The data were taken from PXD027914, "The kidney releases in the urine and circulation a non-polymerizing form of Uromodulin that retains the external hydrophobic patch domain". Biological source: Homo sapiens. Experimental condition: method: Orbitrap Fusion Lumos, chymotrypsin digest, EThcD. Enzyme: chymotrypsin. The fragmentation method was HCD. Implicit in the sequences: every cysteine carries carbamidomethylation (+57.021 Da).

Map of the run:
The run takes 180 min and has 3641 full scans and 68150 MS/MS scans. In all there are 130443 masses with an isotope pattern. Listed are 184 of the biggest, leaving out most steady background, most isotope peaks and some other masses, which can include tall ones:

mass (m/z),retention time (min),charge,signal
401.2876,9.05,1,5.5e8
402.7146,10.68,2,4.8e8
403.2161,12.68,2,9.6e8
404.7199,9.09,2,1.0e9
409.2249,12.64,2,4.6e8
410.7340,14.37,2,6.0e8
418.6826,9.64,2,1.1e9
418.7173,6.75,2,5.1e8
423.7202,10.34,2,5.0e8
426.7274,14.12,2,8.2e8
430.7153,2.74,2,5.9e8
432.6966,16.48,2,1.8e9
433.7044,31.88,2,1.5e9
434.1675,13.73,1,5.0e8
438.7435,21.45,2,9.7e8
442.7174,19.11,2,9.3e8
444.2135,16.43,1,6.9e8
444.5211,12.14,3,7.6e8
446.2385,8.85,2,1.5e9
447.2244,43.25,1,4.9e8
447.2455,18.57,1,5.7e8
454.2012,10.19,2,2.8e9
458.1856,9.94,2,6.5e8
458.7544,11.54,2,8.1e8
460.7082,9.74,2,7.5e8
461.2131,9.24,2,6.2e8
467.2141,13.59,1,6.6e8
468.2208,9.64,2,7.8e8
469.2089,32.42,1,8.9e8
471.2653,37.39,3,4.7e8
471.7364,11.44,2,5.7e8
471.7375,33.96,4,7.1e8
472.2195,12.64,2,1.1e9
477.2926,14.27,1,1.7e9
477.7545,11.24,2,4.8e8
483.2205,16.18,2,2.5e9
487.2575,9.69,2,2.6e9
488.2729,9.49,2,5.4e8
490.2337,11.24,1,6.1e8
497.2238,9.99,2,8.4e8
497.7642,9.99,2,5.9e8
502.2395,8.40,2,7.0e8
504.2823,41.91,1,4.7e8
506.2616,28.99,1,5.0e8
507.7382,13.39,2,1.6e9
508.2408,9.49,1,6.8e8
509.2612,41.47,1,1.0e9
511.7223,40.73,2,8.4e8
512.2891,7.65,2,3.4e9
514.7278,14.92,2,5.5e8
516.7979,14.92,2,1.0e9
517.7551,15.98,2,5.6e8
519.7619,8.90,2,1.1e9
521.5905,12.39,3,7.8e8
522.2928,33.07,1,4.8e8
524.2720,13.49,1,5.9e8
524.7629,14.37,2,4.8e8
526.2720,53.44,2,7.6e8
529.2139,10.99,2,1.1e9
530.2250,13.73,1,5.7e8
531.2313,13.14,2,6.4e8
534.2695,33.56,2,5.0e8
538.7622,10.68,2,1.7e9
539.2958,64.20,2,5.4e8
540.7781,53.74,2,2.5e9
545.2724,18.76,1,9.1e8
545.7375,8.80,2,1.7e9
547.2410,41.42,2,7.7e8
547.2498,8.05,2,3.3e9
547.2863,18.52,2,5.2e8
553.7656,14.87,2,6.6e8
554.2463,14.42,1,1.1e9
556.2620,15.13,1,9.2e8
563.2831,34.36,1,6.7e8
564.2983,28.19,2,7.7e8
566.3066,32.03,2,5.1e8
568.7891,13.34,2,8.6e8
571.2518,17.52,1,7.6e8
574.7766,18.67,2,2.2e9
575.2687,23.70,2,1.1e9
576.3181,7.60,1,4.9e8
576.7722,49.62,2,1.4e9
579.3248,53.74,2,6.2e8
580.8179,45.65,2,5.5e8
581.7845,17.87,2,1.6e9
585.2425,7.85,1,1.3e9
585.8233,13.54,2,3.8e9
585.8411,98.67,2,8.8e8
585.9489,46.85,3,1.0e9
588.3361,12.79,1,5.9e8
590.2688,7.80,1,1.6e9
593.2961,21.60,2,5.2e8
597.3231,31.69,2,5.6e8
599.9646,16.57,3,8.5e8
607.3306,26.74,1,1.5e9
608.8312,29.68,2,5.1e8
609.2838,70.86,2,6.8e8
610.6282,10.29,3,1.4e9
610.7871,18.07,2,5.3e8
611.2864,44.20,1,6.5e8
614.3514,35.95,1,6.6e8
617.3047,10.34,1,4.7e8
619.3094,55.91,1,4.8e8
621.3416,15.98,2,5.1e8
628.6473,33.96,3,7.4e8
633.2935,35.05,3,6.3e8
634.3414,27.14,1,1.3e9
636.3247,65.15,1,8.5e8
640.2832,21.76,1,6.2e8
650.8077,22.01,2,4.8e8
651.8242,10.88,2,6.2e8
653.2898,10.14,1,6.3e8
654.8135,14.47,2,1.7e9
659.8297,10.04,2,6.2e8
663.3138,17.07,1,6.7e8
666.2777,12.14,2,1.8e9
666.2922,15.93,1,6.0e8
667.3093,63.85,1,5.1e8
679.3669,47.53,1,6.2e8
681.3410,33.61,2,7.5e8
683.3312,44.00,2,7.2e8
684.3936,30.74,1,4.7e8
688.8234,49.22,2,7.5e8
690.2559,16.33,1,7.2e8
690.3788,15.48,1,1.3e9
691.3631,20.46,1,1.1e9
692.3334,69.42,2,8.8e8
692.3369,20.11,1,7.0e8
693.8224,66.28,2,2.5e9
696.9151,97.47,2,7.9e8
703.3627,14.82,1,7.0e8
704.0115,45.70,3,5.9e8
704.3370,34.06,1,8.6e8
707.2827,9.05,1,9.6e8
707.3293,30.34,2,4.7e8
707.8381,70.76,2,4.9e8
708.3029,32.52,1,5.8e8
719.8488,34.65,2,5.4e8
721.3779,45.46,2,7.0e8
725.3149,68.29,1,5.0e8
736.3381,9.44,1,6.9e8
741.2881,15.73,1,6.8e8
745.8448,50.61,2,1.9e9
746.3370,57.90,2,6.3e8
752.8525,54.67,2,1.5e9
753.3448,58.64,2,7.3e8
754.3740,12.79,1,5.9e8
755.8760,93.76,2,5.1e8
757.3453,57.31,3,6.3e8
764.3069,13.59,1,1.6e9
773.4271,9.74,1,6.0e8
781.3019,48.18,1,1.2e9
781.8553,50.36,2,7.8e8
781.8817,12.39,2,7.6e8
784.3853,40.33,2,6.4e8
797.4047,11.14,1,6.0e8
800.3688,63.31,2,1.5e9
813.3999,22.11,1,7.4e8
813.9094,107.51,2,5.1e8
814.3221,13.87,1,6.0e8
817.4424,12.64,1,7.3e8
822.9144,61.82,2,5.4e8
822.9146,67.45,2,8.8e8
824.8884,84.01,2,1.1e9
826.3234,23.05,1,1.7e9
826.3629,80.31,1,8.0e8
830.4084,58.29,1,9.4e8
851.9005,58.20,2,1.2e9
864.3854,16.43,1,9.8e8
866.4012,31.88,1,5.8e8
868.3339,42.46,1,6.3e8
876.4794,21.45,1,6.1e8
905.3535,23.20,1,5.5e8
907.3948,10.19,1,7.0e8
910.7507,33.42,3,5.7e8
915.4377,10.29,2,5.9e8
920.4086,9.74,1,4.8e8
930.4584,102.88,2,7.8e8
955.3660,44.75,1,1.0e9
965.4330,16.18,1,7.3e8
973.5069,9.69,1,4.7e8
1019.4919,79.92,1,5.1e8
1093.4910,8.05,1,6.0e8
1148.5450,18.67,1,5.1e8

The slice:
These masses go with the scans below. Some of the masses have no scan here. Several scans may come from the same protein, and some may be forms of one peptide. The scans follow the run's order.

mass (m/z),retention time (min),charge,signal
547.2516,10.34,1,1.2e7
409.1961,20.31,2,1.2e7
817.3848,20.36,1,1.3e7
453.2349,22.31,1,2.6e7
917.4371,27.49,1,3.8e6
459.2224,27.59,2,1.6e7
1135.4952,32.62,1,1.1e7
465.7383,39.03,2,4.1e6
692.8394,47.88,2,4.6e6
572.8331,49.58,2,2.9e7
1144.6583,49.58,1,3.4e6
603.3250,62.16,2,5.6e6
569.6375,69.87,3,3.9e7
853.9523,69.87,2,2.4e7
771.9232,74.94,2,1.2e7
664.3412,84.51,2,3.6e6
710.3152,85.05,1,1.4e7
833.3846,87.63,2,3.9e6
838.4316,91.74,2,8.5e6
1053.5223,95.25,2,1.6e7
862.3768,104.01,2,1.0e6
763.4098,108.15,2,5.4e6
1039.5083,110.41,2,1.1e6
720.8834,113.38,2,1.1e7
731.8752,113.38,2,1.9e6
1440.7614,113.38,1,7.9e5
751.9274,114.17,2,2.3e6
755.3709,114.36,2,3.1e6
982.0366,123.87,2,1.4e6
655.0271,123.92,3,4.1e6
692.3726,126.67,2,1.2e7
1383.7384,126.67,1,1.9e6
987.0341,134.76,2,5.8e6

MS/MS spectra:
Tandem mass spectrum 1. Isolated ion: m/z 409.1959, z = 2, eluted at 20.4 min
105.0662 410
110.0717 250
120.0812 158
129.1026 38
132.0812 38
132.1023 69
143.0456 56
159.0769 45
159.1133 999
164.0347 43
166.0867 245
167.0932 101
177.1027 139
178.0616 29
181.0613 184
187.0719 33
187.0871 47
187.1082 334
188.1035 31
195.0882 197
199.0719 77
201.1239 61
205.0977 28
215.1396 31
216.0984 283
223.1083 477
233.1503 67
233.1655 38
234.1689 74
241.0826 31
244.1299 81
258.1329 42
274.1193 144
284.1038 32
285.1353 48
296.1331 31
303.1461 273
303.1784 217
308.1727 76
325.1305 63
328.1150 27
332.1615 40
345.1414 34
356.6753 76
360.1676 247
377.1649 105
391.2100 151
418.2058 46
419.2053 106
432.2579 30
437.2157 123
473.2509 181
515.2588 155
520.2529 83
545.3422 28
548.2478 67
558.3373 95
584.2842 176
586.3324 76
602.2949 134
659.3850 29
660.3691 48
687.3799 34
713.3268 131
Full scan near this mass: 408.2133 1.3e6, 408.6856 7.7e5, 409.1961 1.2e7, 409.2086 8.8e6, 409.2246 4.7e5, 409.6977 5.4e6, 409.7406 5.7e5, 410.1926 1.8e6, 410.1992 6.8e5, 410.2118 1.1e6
Labelled peaks:
y1	166.09
y2	303.15
y3	360.17
y4	473.25
y5	602.29
b2	216.10
b3	345.14
y2-H2O	285.14
y5-H2O	584.28
y6-NH3	713.33
y6-H2O^2+	356.68
b2-NH3	199.07
b3-NH3	328.12
a2	188.10
int LGH	308.17
int ELGH	437.22
imm. H	110.07
imm. F	120.08
Call: SQELGHF
Est. probability: 99%
Other possibilities: none close

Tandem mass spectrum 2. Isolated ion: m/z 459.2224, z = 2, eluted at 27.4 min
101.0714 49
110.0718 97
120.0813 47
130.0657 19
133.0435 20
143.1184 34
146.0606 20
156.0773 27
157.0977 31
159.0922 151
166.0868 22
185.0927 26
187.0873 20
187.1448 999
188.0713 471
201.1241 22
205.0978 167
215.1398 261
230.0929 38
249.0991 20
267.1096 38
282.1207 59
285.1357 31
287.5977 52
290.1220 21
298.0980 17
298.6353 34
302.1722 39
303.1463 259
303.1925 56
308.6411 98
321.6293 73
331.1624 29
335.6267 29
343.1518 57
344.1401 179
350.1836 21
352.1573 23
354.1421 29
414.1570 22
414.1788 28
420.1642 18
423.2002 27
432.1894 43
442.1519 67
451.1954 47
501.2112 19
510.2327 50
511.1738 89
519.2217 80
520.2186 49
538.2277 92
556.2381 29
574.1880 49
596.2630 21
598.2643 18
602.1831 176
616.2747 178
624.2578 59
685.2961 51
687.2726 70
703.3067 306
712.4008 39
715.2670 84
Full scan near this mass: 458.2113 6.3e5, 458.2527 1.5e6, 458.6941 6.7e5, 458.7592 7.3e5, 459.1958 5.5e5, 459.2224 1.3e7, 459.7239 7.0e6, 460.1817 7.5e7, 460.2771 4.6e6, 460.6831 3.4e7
Labelled peaks:
y1	166.09
y2	303.15
y3	432.19
y4	519.22
y5	616.27
y5^2+	308.64
y6	703.31
y6^2+	352.16
b2	215.14
b3	302.17
y2-H2O	285.14
y3-H2O	414.18
y4-H2O	501.21
y5-H2O	598.26
y6-H2O	685.30
y6-H2O^2+	343.15
a2	187.14
int SP-CO	157.10
int SP	185.09
int LS	201.12
int EH-H2O	249.10
int EH	267.11
int SEH	354.14
int PSEH	451.20
imm. H	110.07
imm. F	120.08
Call: TLSPSEHF
Est. probability: 99%
Other possibilities: none close

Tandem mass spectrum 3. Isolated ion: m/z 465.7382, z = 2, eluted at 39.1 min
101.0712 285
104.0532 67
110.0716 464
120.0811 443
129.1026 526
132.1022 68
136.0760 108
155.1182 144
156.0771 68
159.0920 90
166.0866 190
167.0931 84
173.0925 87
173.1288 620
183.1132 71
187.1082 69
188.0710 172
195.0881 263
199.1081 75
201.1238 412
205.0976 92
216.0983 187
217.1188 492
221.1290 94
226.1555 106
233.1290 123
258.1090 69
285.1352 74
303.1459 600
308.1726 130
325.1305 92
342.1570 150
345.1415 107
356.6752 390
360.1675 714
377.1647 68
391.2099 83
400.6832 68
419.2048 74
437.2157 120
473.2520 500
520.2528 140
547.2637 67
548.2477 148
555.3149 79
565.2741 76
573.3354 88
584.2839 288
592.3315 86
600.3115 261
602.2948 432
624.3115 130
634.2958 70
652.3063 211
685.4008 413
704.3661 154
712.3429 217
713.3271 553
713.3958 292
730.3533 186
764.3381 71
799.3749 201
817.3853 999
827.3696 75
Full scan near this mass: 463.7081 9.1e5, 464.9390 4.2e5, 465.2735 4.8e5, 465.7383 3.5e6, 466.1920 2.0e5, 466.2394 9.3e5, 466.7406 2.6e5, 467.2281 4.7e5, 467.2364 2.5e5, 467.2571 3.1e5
Compared with scan 1, this peptide measures about 113.08 Da heavier. Recurring here: scan 1's y1, y2, y3, y4 and y5.
Labelled peaks:
y1	166.09
y2	303.15
y3	360.17
y4	473.25
y5	602.29
y6	730.35
y7	817.39
b2	201.12
y2-H2O	285.14
y3-H2O	342.16
y5-H2O	584.28
y6-H2O	712.34
y6-NH3	713.33
y6-H2O^2+	356.68
y7-H2O	799.37
y7-NH3^2+	400.68
b2-H2O	183.11
a2	173.13
int GH-CO	167.09
int GH	195.09
int SQ	216.10
int QE	258.11
int LGH	308.17
int SQE	345.14
int ELGH	437.22
imm. Q	101.07
imm. H	110.07
imm. F	120.08
Call: LSQELGHF
Est. probability: 99%
Other possibilities: none close

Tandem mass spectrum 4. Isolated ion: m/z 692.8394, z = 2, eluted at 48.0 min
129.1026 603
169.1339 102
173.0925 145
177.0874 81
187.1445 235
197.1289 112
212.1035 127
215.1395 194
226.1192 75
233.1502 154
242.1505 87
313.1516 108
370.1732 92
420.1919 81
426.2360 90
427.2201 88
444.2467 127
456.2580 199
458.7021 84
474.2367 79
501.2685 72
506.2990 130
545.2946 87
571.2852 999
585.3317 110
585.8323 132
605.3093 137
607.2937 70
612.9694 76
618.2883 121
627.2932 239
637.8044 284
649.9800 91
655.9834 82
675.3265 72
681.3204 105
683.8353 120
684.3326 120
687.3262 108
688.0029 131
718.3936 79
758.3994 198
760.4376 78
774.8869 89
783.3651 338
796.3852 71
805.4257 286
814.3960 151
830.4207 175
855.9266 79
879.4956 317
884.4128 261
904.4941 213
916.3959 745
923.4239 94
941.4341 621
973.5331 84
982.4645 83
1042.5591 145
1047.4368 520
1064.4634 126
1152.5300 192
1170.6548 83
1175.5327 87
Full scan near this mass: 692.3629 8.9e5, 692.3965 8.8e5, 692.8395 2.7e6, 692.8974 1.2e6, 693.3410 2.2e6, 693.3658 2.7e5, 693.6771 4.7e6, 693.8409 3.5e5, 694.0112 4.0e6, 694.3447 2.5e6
Labelled peaks:
y2	233.15
y4	444.25
y5	501.27
y8	814.40
b4	456.26
b5	571.29
b7	783.37
b8	884.41
b9	941.43
b11	1152.53
b12^2+	627.29
y2-H2O	215.14
y4-H2O	426.24
y4-NH3	427.22
y8-H2O	796.39
b9-H2O	923.42
b12-H2O^2+	618.29
p-H2O^2+	683.84
p-NH3^2+	684.33
int PNT	313.15
int TGPN	370.17
Call: DRALDPDTGPNTL
Est. probability: 99%
Other possibilities: none close

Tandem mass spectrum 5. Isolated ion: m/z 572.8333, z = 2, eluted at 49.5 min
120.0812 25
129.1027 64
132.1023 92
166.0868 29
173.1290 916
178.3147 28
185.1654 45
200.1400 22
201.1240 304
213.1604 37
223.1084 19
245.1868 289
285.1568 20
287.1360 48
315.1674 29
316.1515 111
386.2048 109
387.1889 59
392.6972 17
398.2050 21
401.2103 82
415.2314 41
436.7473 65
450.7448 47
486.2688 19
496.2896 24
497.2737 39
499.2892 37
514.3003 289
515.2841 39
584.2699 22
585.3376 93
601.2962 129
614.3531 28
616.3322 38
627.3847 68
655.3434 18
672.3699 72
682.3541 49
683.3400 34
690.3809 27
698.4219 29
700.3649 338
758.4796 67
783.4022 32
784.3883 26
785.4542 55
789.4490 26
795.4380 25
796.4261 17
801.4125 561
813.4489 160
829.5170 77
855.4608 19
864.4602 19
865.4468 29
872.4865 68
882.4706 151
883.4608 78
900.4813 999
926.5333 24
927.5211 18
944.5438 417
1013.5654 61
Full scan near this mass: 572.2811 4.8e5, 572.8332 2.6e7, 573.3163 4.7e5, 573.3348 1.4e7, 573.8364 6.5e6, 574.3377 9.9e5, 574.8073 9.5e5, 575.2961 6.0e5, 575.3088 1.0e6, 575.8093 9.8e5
Labelled peaks:
y1	132.10
y2	245.19
y7	758.48
y8	829.52
y9	944.54
b2	201.12
b3	316.15
b4	387.19
b5	515.28
b6	616.33
b8	801.41
b8^2+	401.21
b9	900.48
b9^2+	450.74
b10	1013.57
y9-H2O	926.53
y9-NH3	927.52
b5-H2O	497.27
b7-H2O	655.34
b8-H2O	783.40
b8-NH3	784.39
b8-NH3^2+	392.70
b9-H2O	882.47
b9-NH3	883.46
a2	173.13
a9	872.49
int VI-CO	185.17
int AK	200.14
int VI	213.16
int GQV	285.16
int TGQ	287.14
int DAK	315.17
int TGQV	386.20
int KTGQ	415.23
Call: SIDAKTGQVIL
Est. probability: 99%
Other possibilities: none close

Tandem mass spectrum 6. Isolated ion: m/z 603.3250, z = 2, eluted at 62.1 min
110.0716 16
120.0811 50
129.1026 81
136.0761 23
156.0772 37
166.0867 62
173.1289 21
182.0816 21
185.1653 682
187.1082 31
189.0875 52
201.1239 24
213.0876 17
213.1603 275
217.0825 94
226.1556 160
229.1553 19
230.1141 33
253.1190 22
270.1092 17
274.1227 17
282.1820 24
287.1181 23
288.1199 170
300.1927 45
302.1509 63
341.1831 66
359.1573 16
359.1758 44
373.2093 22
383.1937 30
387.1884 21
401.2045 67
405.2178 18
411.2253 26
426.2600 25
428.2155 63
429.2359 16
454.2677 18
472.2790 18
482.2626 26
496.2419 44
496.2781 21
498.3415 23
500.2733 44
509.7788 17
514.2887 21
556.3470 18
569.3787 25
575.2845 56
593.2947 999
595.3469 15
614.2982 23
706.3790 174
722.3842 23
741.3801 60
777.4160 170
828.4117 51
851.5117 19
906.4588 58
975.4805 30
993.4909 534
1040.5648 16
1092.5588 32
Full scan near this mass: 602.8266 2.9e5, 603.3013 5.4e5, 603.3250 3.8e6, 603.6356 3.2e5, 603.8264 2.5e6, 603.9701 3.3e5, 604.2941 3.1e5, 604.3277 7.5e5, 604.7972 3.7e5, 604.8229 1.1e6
Labelled peaks:
y1	166.09
y2	253.12
y4	496.24
y5	593.29
y6	706.38
y7	777.42
y8	906.46
y9	993.49
y10	1092.56
b2	213.16
b3	300.19
b4	429.24
b5	500.27
b10	1040.56
y5-H2O	575.28
y9-H2O	975.48
b3-H2O	282.18
b4-H2O	411.23
b5-H2O	482.26
b6-H2O	595.35
a2	185.17
a5	472.28
int VS	187.11
int SE-CO	189.09
int SE	217.08
int PK	226.16
int SEA-H2O	270.11
int SEA	288.12
int PKD	341.18
int VSEA	387.19
int SEAL	401.20
int PKDS	428.22
int LPKD	454.27
imm. F	120.08
Call: LVSEALPKDSF
Est. probability: 99%
Other possibilities: none close

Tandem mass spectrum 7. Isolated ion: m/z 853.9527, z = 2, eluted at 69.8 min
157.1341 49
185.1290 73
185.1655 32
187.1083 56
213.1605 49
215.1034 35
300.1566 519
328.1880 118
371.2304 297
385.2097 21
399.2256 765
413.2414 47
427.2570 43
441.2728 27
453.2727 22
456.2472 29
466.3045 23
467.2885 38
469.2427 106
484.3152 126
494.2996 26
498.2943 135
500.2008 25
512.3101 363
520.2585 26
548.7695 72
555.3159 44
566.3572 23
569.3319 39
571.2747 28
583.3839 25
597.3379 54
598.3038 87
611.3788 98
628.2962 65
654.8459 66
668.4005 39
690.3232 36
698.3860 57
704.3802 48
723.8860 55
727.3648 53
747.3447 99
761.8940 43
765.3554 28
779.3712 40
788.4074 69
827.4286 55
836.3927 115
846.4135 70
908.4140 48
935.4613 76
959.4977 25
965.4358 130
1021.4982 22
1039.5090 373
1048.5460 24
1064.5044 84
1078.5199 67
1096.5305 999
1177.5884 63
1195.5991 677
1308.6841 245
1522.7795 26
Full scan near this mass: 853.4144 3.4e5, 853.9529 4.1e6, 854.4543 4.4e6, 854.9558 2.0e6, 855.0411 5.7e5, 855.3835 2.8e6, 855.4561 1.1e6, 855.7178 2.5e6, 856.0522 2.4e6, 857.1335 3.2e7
Labelled peaks:
y4	469.24
y5	597.34
y6	698.39
y7	827.43
y9	1039.51
y9^2+	520.26
y10	1096.53
y10^2+	548.77
y11	1195.60
y11^2+	598.30
y12	1308.68
y12^2+	654.85
y13^2+	704.38
y14	1522.78
y14^2+	761.89
b2	185.13
b3	300.16
b4	399.23
b5	512.31
b6	611.38
b7	668.40
b14^2+	723.89
b15^2+	788.41
y9-H2O	1021.50
y10-H2O	1078.52
y11-H2O	1177.59
b5-H2O	494.30
a2	157.13
a4	371.23
a5	484.32
a6	583.38
int VI-CO	185.17
int DV-CO	187.11
int VI	213.16
int DV	215.10
int LDV	328.19
int DVIV	427.26
int LDVI	441.27
int PDETK	571.27
Call: ALDVIVGPDETKHAEL
Est. probability: 99%
Other possibilities: none close

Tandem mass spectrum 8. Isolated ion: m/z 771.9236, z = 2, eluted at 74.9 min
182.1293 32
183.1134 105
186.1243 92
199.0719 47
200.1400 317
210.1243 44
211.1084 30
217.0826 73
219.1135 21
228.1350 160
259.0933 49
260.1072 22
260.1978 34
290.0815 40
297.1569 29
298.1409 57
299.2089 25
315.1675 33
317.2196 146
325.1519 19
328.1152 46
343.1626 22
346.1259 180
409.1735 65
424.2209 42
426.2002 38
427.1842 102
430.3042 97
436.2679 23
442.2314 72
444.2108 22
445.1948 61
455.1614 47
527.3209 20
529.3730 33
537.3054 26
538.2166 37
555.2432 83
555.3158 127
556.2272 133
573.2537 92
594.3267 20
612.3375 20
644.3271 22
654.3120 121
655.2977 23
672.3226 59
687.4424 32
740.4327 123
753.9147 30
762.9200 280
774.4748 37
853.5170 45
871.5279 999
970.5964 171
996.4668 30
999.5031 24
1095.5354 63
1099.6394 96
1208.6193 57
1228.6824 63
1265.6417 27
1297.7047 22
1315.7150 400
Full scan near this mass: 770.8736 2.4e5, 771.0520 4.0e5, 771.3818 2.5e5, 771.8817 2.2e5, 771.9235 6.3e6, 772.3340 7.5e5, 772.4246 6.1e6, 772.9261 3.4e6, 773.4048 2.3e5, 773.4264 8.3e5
Labelled peaks:
y2	260.20
y3	317.22
y4	430.30
y5	529.37
y7	687.44
y8	774.47
y9	871.53
y9^2+	436.27
y10	970.60
y11	1099.64
y12	1228.68
y13	1315.72
b2	228.14
b3	315.17
b4	444.21
b5	573.25
b6	672.32
y3-H2O	299.21
y9-H2O	853.52
y13-H2O	1297.70
b2-H2O	210.12
b2-NH3	211.11
b3-H2O	297.16
b3-NH3	298.14
b4-H2O	426.20
b4-NH3	427.18
b5-H2O	555.24
b5-NH3	556.23
b6-H2O	654.31
b6-NH3	655.30
b10-H2O	996.47
b11-H2O	1095.54
b12-H2O	1208.62
b13-H2O	1265.64
a2	200.14
a6	644.33
p-H2O^2+	762.92
int GK	186.12
int SE-H2O	199.07
int SE	217.08
int EE	259.09
int SEE-H2O	328.12
int PSGT	343.16
int SEE	346.13
int PSGTV	442.23
int VSEE	445.19
int PSGTVI	555.32
Call: QVSEEVPSGTVIGKL
Est. probability: 99%
Other possibilities: none close

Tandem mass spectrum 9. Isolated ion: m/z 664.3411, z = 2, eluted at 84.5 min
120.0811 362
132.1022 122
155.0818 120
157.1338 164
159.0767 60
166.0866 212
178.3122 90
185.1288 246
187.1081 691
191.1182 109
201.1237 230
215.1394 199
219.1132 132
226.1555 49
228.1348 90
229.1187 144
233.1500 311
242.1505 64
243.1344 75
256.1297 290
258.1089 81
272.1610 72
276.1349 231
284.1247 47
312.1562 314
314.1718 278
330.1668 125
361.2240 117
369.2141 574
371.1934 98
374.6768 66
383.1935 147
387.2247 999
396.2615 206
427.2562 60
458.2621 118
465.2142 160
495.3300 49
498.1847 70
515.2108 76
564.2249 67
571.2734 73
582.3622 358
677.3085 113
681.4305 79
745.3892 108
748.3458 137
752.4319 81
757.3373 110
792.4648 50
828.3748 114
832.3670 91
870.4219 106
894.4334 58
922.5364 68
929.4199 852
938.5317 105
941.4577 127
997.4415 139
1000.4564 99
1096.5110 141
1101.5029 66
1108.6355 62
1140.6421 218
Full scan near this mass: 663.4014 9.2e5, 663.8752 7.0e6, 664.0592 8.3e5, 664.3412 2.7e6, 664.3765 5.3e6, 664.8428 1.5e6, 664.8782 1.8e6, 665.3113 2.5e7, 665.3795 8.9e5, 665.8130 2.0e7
Labelled peaks:
y1	132.10
y2	233.15
y4	387.22
y5	458.26
b2	185.13
b3	314.17
b4	427.26
b8	870.42
b9	941.46
y2-H2O	215.14
y3-H2O	272.16
y4-H2O	369.21
a2	157.13
int PGT	256.13
int DAA	258.11
int EIQ	371.19
Call: ALEIQEDAAPGTL
Est. probability: 99%
Other possibilities: none close

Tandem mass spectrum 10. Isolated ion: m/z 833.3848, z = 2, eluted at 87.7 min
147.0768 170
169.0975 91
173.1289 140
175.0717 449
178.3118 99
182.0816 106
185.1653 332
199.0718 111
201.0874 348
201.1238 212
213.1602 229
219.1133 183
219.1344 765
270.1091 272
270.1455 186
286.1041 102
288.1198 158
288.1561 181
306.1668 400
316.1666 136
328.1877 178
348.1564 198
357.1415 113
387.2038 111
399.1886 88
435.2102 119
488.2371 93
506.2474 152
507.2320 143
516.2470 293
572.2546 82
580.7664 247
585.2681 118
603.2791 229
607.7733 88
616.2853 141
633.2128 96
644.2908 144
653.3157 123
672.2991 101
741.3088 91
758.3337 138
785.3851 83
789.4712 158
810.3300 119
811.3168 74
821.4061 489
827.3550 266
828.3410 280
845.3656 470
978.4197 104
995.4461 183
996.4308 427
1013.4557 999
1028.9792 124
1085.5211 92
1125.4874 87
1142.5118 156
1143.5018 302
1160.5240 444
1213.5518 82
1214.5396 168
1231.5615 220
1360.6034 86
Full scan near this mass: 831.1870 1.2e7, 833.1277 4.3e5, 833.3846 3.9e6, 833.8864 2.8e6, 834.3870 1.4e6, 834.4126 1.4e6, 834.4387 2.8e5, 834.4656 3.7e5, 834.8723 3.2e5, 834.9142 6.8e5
Labelled peaks:
y2	219.13
y3	306.17
y4	435.21
y5	506.25
y6	653.32
y8	821.41
b2	213.16
b3	328.19
b6	644.29
b7	758.33
b8	845.37
b10	1013.46
b11	1160.52
b12	1231.56
b13	1360.60
y2-H2O	201.12
y3-H2O	288.16
y5-H2O	488.24
b7-NH3	741.31
b8-H2O	827.36
b8-NH3	828.34
b10-H2O	995.45
b10-NH3	996.43
b11-H2O	1142.51
b11-NH3	1143.50
b12-H2O	1213.55
b12-NH3	1214.54
a2	185.17
int SS-CO	147.08
int PA	169.10
int SS	175.07
int AE	201.09
int AF	219.11
int AES-H2O	270.11
int AES	288.12
int PAF	316.17
int FAE	348.16
int PAFA	387.20
int PAFAE	516.25
int PAFAES	603.28
Call: VLDSNDNSPAFAESSL
Est. probability: 99%
Other possibilities: none close

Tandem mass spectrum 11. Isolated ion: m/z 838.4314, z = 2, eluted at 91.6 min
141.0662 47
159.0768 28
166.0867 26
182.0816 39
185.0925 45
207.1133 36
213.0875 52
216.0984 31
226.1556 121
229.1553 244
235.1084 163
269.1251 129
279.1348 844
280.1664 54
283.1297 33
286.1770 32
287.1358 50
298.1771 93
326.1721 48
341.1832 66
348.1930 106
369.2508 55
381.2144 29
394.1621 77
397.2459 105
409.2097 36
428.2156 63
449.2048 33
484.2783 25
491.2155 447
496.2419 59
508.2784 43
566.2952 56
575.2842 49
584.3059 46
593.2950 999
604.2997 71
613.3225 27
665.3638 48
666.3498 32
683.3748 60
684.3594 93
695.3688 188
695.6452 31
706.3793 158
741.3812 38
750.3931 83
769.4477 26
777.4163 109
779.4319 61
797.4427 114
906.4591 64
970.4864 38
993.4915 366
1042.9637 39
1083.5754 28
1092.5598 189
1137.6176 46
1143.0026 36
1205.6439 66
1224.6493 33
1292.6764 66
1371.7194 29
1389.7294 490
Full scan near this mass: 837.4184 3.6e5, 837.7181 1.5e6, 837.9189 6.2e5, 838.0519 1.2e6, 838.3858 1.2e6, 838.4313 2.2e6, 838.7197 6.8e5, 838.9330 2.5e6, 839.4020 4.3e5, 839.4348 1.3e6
Against scan 6, the neutral mass is about 470.21 Da heavier. Shared peaks include scan 6's y1, y4, y5, y6, y7, y8, y9 and y10. Moved by the same mass: that scan's b2 to 683.37 (b7 here), b5 to 970.49 (b10 here).
Labelled peaks:
y1	166.09
y4	496.24
y5	593.30
y6	706.38
y7	777.42
y8	906.46
y9	993.49
y10	1092.56
y11	1205.64
y12	1292.68
y13	1389.73
y13^2+	695.37
b2	159.08
b3	287.14
b6	584.31
b7	683.37
b10	970.49
b11	1083.58
y2-H2O	235.11
y5-H2O	575.28
y13-H2O	1371.72
y14-H2O^2+	750.39
b2-H2O	141.07
b3-H2O	269.13
b6-H2O	566.30
b7-H2O	665.36
b7-NH3	666.35
int PS	185.09
int SQ	216.10
int PK	226.16
int PSL-H2O	280.17
int PSL	298.18
int PKD	341.18
int PSLV	397.25
int PKDS	428.22
int PSLVS	484.28
int PSLVSE	613.32
Call: ASQPSLVSEALPKDSF
Est. probability: 99%
Other possibilities: none close

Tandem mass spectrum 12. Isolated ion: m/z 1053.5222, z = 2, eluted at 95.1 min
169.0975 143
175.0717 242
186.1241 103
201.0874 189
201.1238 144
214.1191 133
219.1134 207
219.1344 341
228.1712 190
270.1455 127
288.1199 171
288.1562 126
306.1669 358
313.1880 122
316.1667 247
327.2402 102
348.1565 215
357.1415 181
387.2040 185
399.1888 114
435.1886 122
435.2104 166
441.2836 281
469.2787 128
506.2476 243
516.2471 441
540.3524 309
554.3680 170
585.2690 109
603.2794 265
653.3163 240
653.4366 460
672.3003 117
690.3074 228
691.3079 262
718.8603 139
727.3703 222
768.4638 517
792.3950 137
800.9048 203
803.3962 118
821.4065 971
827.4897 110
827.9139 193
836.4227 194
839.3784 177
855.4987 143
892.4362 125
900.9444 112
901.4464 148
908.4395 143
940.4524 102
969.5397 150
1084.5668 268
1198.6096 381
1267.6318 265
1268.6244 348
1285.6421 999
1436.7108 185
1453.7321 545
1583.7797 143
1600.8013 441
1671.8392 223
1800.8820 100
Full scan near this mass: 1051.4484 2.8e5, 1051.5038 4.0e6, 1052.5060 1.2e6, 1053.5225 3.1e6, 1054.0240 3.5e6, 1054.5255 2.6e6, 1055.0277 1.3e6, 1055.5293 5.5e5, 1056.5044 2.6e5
Relative to scan 10, this peptide measures about 440.27 Da heavier. Recurring here: that scan's y2, y3, y4, y5, y6 and y8. Shifted by that mass: scan 10's b2 to 653.44 (b6 here), b3 to 768.46 (b7 here), b6 to 1084.57 (b10 here), b7 to 1198.61 (b11 here), b8 to 1285.64 (b12 here).
Labelled peaks:
y2	219.13
y3	306.17
y4	435.21
y5	506.25
y6	653.32
y8	821.41
y9	908.44
b2	228.17
b3	327.24
b4	441.28
b5	540.35
b6	653.44
b7	768.46
b8	855.50
b9	969.54
b10	1084.57
b11	1198.61
b12	1285.64
b14	1453.73
b14^2+	727.37
b15	1600.80
b15^2+	800.90
b16	1671.84
b16^2+	836.42
b17	1800.88
b17^2+	900.94
y2-H2O	201.12
y3-H2O	288.16
y8-H2O	803.40
b12-H2O	1267.63
b12-NH3	1268.62
b14-NH3	1436.71
b14-NH3^2+	718.86
b15-NH3	1583.78
b15-NH3^2+	792.40
b16-NH3^2+	827.91
b17-NH3^2+	892.44
int PA	169.10
int SS	175.07
int VN-CO	186.12
int AE	201.09
int VN	214.12
int AF	219.11
int AES	288.12
int VNV	313.19
int PAF	316.17
int FAE	348.16
int PAFA	387.20
int FAES	435.19
int PAFAE	516.25
int PAFAES	603.28
b17^2+ 13C	901.45
Call: VKVNVLDSNDNSPAFAESSL
Est. probability: 99%
Other possibilities: none close

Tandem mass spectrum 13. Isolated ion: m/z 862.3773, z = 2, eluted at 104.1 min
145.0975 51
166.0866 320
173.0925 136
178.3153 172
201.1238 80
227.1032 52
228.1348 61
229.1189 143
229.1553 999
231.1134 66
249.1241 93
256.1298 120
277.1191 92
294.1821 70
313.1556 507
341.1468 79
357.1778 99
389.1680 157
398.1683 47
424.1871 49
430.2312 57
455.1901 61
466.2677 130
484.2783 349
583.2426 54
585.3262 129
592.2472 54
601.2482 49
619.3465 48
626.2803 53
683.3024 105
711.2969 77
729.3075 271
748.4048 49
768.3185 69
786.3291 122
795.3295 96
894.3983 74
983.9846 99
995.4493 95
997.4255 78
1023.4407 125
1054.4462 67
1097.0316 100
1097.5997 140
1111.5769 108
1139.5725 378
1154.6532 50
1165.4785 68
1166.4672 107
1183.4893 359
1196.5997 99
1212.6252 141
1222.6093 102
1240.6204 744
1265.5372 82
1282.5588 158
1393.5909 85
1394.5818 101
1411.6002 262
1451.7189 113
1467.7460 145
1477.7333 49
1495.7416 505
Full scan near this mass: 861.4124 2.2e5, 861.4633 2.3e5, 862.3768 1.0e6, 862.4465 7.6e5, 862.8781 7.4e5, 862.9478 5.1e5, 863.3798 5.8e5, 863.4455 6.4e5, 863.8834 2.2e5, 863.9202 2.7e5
Labelled peaks:
y1	166.09
y2	313.16
y9	995.45
b2	173.09
b4	389.17
b6	601.25
b7	729.31
b8	786.33
b10	997.43
b11	1054.45
b12	1183.49
b13	1282.56
b14	1411.60
y3-H2O	424.19
b3-H2O	256.13
b6-H2O	583.24
b7-H2O	711.30
b8-H2O	768.32
b12-H2O	1165.48
b12-NH3	1166.47
b13-NH3	1265.54
b14-H2O	1393.59
b14-NH3	1394.58
a2	145.10
int PDQ	341.15
int PDQG	398.17
int PNGEVE	626.28
Call: TATDPDQGPNGEVEFF
Est. probability: 99%
Other possibilities: none close

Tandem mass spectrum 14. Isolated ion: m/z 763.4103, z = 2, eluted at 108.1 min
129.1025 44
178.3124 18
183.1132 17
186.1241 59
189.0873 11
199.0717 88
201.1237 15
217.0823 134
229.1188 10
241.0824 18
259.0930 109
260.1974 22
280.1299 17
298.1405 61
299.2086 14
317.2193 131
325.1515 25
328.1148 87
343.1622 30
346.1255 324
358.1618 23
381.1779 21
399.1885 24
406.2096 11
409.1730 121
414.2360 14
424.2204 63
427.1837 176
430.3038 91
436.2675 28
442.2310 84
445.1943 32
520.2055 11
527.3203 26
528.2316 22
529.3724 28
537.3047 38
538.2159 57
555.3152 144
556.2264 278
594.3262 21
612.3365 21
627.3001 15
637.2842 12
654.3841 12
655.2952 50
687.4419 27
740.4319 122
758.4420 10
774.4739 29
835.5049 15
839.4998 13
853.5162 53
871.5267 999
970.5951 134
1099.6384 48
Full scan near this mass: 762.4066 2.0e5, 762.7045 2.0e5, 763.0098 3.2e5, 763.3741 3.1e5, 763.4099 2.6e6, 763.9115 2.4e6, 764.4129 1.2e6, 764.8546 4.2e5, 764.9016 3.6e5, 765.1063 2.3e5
Against scan 8, the neutral mass is about 17.03 Da lighter. Recurring here: that scan's y4, y5, y7, y8, y9, y9^2+, y10 and y11. Shifted by that mass: scan 8's b3 to 298.14, b4 to 427.18, b5 to 556.23, b6 to 655.30.
Labelled peaks:
y2	260.20
y3	317.22
y4	430.30
y5	529.37
y7	687.44
y8	774.47
y9	871.53
y9^2+	436.27
y10	970.60
y11	1099.64
b3	298.14
b4	427.18
b5	556.23
b6	655.30
y3-H2O	299.21
y9-H2O	853.52
b3-H2O	280.13
b4-H2O	409.17
b5-H2O	538.22
b6-H2O	637.28
a2	183.11
a4	399.19
a5	528.23
a6	627.30
int GK	186.12
int SE-CO	189.09
int SE-H2O	199.07
int TV	201.12
int SE	217.08
int EV	229.12
int EE-H2O	241.08
int EE	259.09
int SEE-H2O	328.11
int PSGT	343.16
int SEE	346.13
int EEV	358.16
int PSGTV	442.23
int VSEE	445.19
int PSGTVI	555.32
Call: (-17.03)-QVSEEVPSGTVIGKL
Est. probability: 99%
Other possibilities: none close

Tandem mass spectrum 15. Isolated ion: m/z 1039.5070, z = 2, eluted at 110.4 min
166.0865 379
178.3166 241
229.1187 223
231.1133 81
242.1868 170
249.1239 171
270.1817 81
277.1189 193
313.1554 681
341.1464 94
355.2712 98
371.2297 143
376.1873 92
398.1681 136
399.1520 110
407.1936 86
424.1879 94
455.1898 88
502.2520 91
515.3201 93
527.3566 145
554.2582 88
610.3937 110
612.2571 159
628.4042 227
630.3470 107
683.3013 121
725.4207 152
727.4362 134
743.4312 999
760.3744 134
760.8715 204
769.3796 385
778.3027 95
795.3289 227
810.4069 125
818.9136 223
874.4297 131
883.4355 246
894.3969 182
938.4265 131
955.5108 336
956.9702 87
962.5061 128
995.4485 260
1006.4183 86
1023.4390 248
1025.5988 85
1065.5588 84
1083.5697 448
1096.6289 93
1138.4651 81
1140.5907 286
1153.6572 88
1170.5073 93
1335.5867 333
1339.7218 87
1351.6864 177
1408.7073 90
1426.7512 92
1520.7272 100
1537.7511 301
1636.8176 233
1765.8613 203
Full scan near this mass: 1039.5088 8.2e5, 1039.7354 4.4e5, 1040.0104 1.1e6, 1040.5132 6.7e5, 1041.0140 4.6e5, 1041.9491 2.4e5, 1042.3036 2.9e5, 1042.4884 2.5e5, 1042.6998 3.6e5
Relative to scan 13, this peptide measures about 354.26 Da heavier. Recurring here: that scan's y1, y2 and y9. Shifted by that mass: scan 13's b2 to 527.36 (b5 here), b4 to 743.43 (b7 here), b6 to 955.51 (b9 here), b7 to 1083.57 (b10 here), b8 to 1140.59 (b11 here).
Labelled peaks:
y1	166.09
y2	313.16
y8	938.43
y9	995.45
y12	1335.59
b2	242.19
b3	355.27
b5	527.36
b6	628.40
b7	743.43
b9	955.51
b10	1083.57
b11	1140.59
b13	1351.69
b14	1408.71
b15	1537.75
b15^2+	769.38
b16	1636.82
b16^2+	818.91
b17	1765.86
b17^2+	883.44
b18^2+	956.97
y3-H2O	424.19
b6-H2O	610.39
b7-H2O	725.42
b10-H2O	1065.56
b15-NH3	1520.73
b15-H2O^2+	760.37
b15-NH3^2+	760.87
b16-NH3^2+	810.41
b17-H2O^2+	874.43
int EV	229.12
int EF-CO	249.12
int EF	277.12
int PDQ	341.15
int VEF	376.19
int PDQG	398.17
Call: IKLTATDPDQGPNGEVEFF
Est. probability: 99%
Other possibilities: none close

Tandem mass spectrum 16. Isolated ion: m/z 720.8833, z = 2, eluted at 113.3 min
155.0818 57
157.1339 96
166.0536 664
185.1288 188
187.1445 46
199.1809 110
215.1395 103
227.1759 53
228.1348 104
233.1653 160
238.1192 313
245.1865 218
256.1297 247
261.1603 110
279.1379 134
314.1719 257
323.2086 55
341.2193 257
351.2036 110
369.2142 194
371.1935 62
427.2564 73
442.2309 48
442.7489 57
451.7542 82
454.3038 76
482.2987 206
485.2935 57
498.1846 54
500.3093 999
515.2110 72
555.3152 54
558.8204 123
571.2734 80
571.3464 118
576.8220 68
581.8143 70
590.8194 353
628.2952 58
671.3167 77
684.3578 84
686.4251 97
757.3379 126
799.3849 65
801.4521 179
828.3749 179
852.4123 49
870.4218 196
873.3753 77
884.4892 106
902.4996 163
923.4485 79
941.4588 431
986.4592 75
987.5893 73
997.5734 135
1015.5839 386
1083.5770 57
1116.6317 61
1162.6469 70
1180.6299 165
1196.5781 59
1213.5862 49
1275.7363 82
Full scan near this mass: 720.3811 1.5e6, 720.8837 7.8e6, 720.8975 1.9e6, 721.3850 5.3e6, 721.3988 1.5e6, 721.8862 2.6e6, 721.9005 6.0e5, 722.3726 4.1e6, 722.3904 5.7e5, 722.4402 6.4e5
Compared with scan 9, the neutral mass is about 113.08 Da heavier. The peaks in common include scan 9's b2, b3, b4, b8 and b9. Shifted by that mass: that scan's y1 to 245.19 (y2 here), y4 to 500.31 (y5 here), y5 to 571.35 (y6 here).
Labelled peaks:
y2	245.19
y5	500.31
y6	571.35
b2	185.13
b3	314.17
b4	427.26
b5	555.32
b6	684.36
b7	799.38
b8	870.42
b9	941.46
b12	1196.58
y2-H2O	227.18
y5-H2O	482.30
b8-H2O	852.41
b9-H2O	923.45
a2	157.13
int PGT-H2O	238.12
int PGT	256.13
int PGTL	369.21
int EIQ	371.19
Call: ALEIQEDAAPGTLL
Est. probability: 99%
Other possibilities: none close

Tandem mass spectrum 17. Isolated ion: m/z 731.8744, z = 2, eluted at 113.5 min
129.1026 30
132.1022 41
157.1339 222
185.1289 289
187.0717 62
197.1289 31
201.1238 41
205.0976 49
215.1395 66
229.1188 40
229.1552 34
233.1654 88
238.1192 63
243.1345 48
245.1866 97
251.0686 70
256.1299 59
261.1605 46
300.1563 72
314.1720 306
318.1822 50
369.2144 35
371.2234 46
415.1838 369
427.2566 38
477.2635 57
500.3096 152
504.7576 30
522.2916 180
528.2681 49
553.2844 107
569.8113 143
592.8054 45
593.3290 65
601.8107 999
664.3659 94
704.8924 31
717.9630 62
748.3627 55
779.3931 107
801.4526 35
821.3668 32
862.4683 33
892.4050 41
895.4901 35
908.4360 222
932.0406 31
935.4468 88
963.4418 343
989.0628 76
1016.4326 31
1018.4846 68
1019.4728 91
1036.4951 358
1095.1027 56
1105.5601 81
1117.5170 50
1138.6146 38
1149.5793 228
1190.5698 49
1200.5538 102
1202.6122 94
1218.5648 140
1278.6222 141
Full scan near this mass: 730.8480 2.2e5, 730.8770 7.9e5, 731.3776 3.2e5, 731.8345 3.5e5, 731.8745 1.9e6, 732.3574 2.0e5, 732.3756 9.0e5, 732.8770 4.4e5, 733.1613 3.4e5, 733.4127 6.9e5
Compared with scan 16, this peptide measures about 21.98 Da heavier. The peaks in common include that scan's b2, b3, b4, y2 and y5. Shifted by that mass: that scan's b7 to 821.37, b8 to 892.41, b9 to 963.44, b12 to 1218.56.
Labelled peaks:
y1	132.10
y2	245.19
y5	500.31
y8	779.39
y9	908.44
y10	1036.50
y11	1149.58
y12	1278.62
b2	185.13
b3	314.17
b4	427.26
b7	821.37
b8	892.41
b9	963.44
b11	1117.52
b12	1218.56
y10-H2O	1018.48
y10-NH3	1019.47
b12-H2O	1200.55
a2	157.13
a9	935.45
a12	1190.57
int TL-H2O	197.13
int TL	215.14
int PGT-H2O	238.12
int LE	243.13
int PGT	256.13
int PGTL	369.21
Call: ALEIQEDAAPGTLL and a sodium ion in place of a proton (+21.982 Da), position not fixed by the fragments
Est. probability: 90%
Other possibilities: none close

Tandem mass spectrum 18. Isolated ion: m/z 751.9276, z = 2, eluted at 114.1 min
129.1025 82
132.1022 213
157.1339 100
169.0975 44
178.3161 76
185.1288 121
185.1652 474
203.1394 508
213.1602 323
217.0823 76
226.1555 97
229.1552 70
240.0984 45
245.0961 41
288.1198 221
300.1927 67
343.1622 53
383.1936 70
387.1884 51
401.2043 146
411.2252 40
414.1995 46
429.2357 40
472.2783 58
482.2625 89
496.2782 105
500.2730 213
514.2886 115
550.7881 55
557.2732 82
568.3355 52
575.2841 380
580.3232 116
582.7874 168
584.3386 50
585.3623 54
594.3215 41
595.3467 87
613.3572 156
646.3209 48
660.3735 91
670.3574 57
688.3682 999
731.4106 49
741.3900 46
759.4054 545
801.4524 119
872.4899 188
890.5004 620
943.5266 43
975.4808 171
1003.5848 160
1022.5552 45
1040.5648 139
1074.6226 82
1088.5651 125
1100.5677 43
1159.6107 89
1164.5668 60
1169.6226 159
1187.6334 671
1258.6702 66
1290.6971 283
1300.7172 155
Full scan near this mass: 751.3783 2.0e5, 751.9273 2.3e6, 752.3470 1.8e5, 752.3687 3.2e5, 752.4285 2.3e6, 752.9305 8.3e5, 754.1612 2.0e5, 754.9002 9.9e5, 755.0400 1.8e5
Relative to scan 6, this peptide measures about 297.21 Da heavier. Shared peaks include scan 6's b2, b3, b4, b5 and b10. Shifted by that mass: that scan's y5 to 890.50 (y8 here), y6 to 1003.58 (y9 here), y7 to 1074.62 (y10 here), y9 to 1290.70 (y12 here).
Labelled peaks:
y1	132.10
y2	203.14
y8	890.50
y9	1003.58
y10	1074.62
y12	1290.70
b2	213.16
b3	300.19
b4	429.24
b5	500.27
b6	613.36
b10	1040.56
b11	1187.63
b11^2+	594.32
b12	1300.72
y2-H2O	185.13
y8-H2O	872.49
b4-H2O	411.23
b5-H2O	482.26
b6-H2O	595.35
b10-H2O	1022.56
b11-H2O	1169.62
a2	185.17
a5	472.28
a6	585.36
int SE	217.08
int PK	226.16
int SEA	288.12
int VSEA	387.19
int SEAL	401.20
int PKDSF	575.28
int PKDSFI	688.37
Call: LVSEALPKDSFIAL
Est. probability: 99%
Other possibilities: none close

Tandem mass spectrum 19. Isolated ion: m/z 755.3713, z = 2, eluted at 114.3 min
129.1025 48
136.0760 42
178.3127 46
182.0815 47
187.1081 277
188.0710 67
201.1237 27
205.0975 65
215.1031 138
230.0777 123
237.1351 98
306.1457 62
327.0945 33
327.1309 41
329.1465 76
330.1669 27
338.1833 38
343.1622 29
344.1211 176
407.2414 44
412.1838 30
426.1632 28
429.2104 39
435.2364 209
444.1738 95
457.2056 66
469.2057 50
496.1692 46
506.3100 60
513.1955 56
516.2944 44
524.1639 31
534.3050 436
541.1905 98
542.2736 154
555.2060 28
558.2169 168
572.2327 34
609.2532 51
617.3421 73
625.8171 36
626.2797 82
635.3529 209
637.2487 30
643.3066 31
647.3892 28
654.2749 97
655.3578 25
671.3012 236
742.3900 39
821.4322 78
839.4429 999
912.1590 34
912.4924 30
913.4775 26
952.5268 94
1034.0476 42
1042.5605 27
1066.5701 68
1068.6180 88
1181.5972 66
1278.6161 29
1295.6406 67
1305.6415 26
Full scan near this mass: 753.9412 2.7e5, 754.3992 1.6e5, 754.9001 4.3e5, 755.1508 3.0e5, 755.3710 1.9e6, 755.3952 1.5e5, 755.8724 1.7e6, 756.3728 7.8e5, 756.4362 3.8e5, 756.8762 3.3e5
Labelled peaks:
y1	205.10
y2	306.15
y4	542.27
y5	655.36
y6	742.39
y7	839.44
y8	952.53
y9	1066.57
y10	1181.60
y11	1295.64
b2	215.10
b3	329.15
b4	444.17
b5	558.22
b6	671.30
b12	1305.64
y7-H2O	821.43
y11-NH3	1278.62
b4-H2O	426.16
b5-NH3	541.19
b6-NH3	654.27
a2	187.11
a6	643.31
int SI	201.12
int ND	230.08
int HV	237.14
int SIH	338.18
int DNI	343.16
int NDN	344.12
int PSIH	435.24
int NDNI	457.21
int PSIHV	534.31
int PSIHVT	635.35
Call: DVNDNIPSIHVTW
Est. probability: 99%
Other possibilities: none close

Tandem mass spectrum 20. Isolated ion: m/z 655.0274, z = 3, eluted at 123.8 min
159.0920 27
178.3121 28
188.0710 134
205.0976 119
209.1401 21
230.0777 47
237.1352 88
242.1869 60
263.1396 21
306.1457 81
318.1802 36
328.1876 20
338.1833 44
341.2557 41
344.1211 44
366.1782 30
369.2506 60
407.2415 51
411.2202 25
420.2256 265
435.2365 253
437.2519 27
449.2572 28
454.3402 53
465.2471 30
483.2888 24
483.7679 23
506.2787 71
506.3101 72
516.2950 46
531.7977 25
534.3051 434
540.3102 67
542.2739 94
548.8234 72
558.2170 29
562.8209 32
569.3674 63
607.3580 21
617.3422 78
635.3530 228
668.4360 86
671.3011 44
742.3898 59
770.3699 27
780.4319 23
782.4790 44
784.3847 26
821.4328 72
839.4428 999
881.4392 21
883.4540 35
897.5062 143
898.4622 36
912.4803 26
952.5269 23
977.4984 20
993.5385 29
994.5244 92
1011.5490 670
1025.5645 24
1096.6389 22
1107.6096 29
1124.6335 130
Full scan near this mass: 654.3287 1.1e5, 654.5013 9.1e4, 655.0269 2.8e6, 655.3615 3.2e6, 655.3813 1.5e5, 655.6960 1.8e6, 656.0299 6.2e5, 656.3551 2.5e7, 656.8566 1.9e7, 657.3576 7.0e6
Against scan 19, this peptide measures about 453.33 Da heavier. The peaks in common include scan 19's y1, y2, y4, y6, y7 and y8. Shifted by that mass: scan 19's b2 to 668.44 (b6 here), b3 to 782.48 (b7 here), b4 to 897.51 (b8 here), b5 to 1011.55 (b9 here), b6 to 1124.63 (b10 here).
Labelled peaks:
y1	205.10
y2	306.15
y4	542.27
y6	742.39
y7	839.44
y7^2+	420.23
y8	952.53
b2	242.19
b3	341.26
b4	454.34
b5	569.37
b6	668.44
b7	782.48
b8	897.51
b8^2+	449.26
b9	1011.55
b9^2+	506.28
b10	1124.63
b10^2+	562.82
y7-H2O	821.43
y7-H2O^2+	411.22
b9-H2O	993.54
b9-NH3	994.52
b10-NH3	1107.61
a10	1096.64
int HV-CO	209.14
int ND	230.08
int HV	237.14
int VLD	328.19
int SIH	338.18
int NDN	344.12
int PSIH	435.24
int SIHV	437.25
int PSIHV	534.31
int PSIHVT	635.35
imm. W	159.09
Call: IKVLDVNDNIPSIHVTW
Est. probability: 99%
Other possibilities: none close

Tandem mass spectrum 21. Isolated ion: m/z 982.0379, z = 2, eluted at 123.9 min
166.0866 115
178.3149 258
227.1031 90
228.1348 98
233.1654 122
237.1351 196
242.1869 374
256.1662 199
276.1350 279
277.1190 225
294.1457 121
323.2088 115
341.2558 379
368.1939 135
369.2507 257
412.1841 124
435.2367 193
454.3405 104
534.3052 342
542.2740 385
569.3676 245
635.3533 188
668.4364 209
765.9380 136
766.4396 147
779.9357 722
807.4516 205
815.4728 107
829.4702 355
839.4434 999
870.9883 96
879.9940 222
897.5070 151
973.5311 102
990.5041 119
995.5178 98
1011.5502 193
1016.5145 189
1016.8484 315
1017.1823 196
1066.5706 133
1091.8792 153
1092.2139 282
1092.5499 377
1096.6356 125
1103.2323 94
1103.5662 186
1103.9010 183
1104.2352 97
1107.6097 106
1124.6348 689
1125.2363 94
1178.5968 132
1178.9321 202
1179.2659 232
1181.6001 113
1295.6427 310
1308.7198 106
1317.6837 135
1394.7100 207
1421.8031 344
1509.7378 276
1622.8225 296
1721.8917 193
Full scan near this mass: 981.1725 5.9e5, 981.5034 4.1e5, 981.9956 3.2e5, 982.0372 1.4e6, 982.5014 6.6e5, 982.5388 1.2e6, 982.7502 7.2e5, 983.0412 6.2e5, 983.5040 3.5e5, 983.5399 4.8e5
Same neutral mass as scan 20, in a different charge state and at about the same time. The peaks in common include scan 20's b4, b5, b6, b8, b9, b10, y4 and y7.
Labelled peaks:
y4	542.27
y7	839.44
y9	1066.57
y10	1181.60
y11	1295.64
y12	1394.71
y13	1509.74
y14	1622.82
y15	1721.89
b2	242.19
b3	341.26
b4	454.34
b5	569.37
b6	668.44
b8	897.51
b9	1011.55
b10	1124.63
b12	1308.72
b13	1421.80
b14^2+	779.94
b15^2+	829.47
b16^2+	879.99
b10-NH3	1107.61
b16-H2O^2+	870.99
a10	1096.64
p-NH3^2+	973.53
int NI	228.13
int HV	237.14
int PSIH	435.24
int PSIHV	534.31
int PSIHVT	635.35
Call: IKVLDVNDNIPSIHVTW
Est. probability: 99%
Other possibilities: none close

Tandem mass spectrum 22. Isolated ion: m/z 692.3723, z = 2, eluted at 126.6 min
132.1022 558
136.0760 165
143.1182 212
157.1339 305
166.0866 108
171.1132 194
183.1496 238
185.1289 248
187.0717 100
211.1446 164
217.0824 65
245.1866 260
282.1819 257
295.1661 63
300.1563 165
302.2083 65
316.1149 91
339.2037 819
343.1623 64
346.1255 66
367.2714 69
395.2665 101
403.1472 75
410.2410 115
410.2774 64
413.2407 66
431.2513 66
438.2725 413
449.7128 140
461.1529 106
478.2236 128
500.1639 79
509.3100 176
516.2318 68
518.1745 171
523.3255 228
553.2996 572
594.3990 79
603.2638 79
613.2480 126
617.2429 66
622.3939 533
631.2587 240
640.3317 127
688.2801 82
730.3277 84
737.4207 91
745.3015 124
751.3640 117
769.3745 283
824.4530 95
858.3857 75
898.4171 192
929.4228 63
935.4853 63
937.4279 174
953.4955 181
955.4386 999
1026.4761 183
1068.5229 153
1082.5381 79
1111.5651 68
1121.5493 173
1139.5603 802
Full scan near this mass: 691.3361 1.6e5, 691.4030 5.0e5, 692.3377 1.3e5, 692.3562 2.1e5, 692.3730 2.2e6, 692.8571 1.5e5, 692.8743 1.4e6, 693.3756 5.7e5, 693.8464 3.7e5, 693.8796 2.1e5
Labelled peaks:
y1	132.10
y2	245.19
y3	302.21
y4	431.25
b2	185.13
b3	282.18
b4	395.27
b5	523.33
b6	622.39
b7	737.42
b8	824.45
b9	953.50
b10	1082.54
b11	1139.56
y4-H2O	413.24
b9-H2O	935.49
b11-H2O	1121.55
a2	157.13
a4	367.27
a6	594.40
a11	1111.57
int EGL	300.16
int EEG	316.11
int PIQ	339.20
int QVD	343.16
int SEE	346.13
int SEEG	403.15
int PIQV	438.27
int DSEE	461.15
int PIQVD	553.30
int PIQVDS	640.33
Call: ALPIQVDSEEGLL
Est. probability: 99%
Other possibilities: none close

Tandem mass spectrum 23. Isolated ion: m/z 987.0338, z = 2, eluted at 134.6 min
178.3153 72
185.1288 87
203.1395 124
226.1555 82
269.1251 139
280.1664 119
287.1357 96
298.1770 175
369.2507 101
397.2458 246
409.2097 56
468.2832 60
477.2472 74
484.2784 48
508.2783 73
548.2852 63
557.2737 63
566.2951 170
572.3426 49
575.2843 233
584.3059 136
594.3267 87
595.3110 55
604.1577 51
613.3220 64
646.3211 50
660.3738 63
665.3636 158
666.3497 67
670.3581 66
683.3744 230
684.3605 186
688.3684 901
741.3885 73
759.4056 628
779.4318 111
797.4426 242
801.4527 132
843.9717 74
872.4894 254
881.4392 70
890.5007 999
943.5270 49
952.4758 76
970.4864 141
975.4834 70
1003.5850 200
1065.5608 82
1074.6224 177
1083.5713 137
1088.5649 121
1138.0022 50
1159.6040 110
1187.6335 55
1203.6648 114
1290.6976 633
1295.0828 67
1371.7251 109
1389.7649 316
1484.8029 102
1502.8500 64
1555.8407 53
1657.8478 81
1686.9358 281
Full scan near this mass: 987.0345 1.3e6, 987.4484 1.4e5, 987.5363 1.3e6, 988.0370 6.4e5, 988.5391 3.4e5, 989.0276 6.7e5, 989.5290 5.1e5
Relative to scan 11, this peptide measures about 297.20 Da heavier. Recurring here: scan 11's b3, b6, b7, b10 and b11. Shifted by that mass: scan 11's y5 to 890.50 (y8 here), y6 to 1003.59 (y9 here), y7 to 1074.62 (y10 here), y8 to 1203.66 (y11 here), y9 to 1290.70 (y12 here).
Labelled peaks:
y2	203.14
y8	890.50
y9	1003.59
y10	1074.62
y11	1203.66
y12	1290.70
y13	1389.76
y14	1502.85
y16	1686.94
y16^2+	843.97
b3	287.14
b6	584.31
b7	683.37
b10	970.49
b11	1083.57
b16	1657.85
y2-H2O	185.13
y8-H2O	872.49
b3-H2O	269.13
b6-H2O	566.30
b7-NH3	666.35
b9-H2O	881.44
b10-H2O	952.48
b11-H2O	1065.56
int PK	226.16
int PSL-H2O	280.17
int PSL	298.18
int PSLV	397.25
int PSLVS	484.28
int PKDSF	575.28
int PSLVSE	613.32
int PKDSFI	688.37
Call: ASQPSLVSEALPKDSFIAL
Est. probability: 99%
Other possibilities: none close

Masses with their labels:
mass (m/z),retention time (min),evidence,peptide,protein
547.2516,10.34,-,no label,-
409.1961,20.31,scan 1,SQELGHF,PCDH12
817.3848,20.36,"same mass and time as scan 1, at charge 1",SQELGHF,PCDH12
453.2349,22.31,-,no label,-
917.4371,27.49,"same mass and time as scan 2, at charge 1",TLSPSEHF,PCDH12
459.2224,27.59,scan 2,TLSPSEHF,PCDH12
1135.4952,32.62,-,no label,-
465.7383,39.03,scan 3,LSQELGHF,PCDH12
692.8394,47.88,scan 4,DRALDPDTGPNTL,PCDH12
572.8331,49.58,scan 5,SIDAKTGQVIL,PCDH12
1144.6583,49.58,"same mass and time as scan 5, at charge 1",SIDAKTGQVIL,PCDH12
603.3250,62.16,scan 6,LVSEALPKDSF,PCDH12
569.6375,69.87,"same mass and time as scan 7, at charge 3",ALDVIVGPDETKHAEL,PCDH12
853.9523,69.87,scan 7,ALDVIVGPDETKHAEL,PCDH12
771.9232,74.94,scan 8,QVSEEVPSGTVIGKL,PCDH12
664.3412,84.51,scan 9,ALEIQEDAAPGTL,PCDH12
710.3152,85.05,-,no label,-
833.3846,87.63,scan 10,VLDSNDNSPAFAESSL,PCDH12
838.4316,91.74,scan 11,ASQPSLVSEALPKDSF,PCDH12
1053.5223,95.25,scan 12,VKVNVLDSNDNSPAFAESSL,PCDH12
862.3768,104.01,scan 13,TATDPDQGPNGEVEFF,PCDH12
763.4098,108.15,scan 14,(-17.03)-QVSEEVPSGTVIGKL,PCDH12
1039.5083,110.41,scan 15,IKLTATDPDQGPNGEVEFF,PCDH12
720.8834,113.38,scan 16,ALEIQEDAAPGTLL,PCDH12
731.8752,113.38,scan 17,"ALEIQEDAAPGTLL plus a sodium ion in place of a proton (+21.982 Da), site not determined",PCDH12
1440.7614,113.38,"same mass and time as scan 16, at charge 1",ALEIQEDAAPGTLL,PCDH12
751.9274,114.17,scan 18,LVSEALPKDSFIAL,PCDH12
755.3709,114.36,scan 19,DVNDNIPSIHVTW,PCDH12
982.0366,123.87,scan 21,IKVLDVNDNIPSIHVTW,PCDH12
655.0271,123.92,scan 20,IKVLDVNDNIPSIHVTW,PCDH12
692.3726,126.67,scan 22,ALPIQVDSEEGLL,PCDH12
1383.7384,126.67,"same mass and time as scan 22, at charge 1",ALPIQVDSEEGLL,PCDH12
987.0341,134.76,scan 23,ASQPSLVSEALPKDSFIAL,PCDH12

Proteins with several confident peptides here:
- Scans 1, 2, 3, 4, 5, 6, 7, 8, 9, 10, 11, 12, 13, 14, 15, 16, 17, 18, 19, 20, 21, 22 and 23: 20 peptides of Protocadherin-12 (PCDH12, Q9NPG4). These scans cover residues 35-49, 74-86, 157-169, 173-196, 230-282, 296-306, 340-375 and 393-400 of its 1184 residues.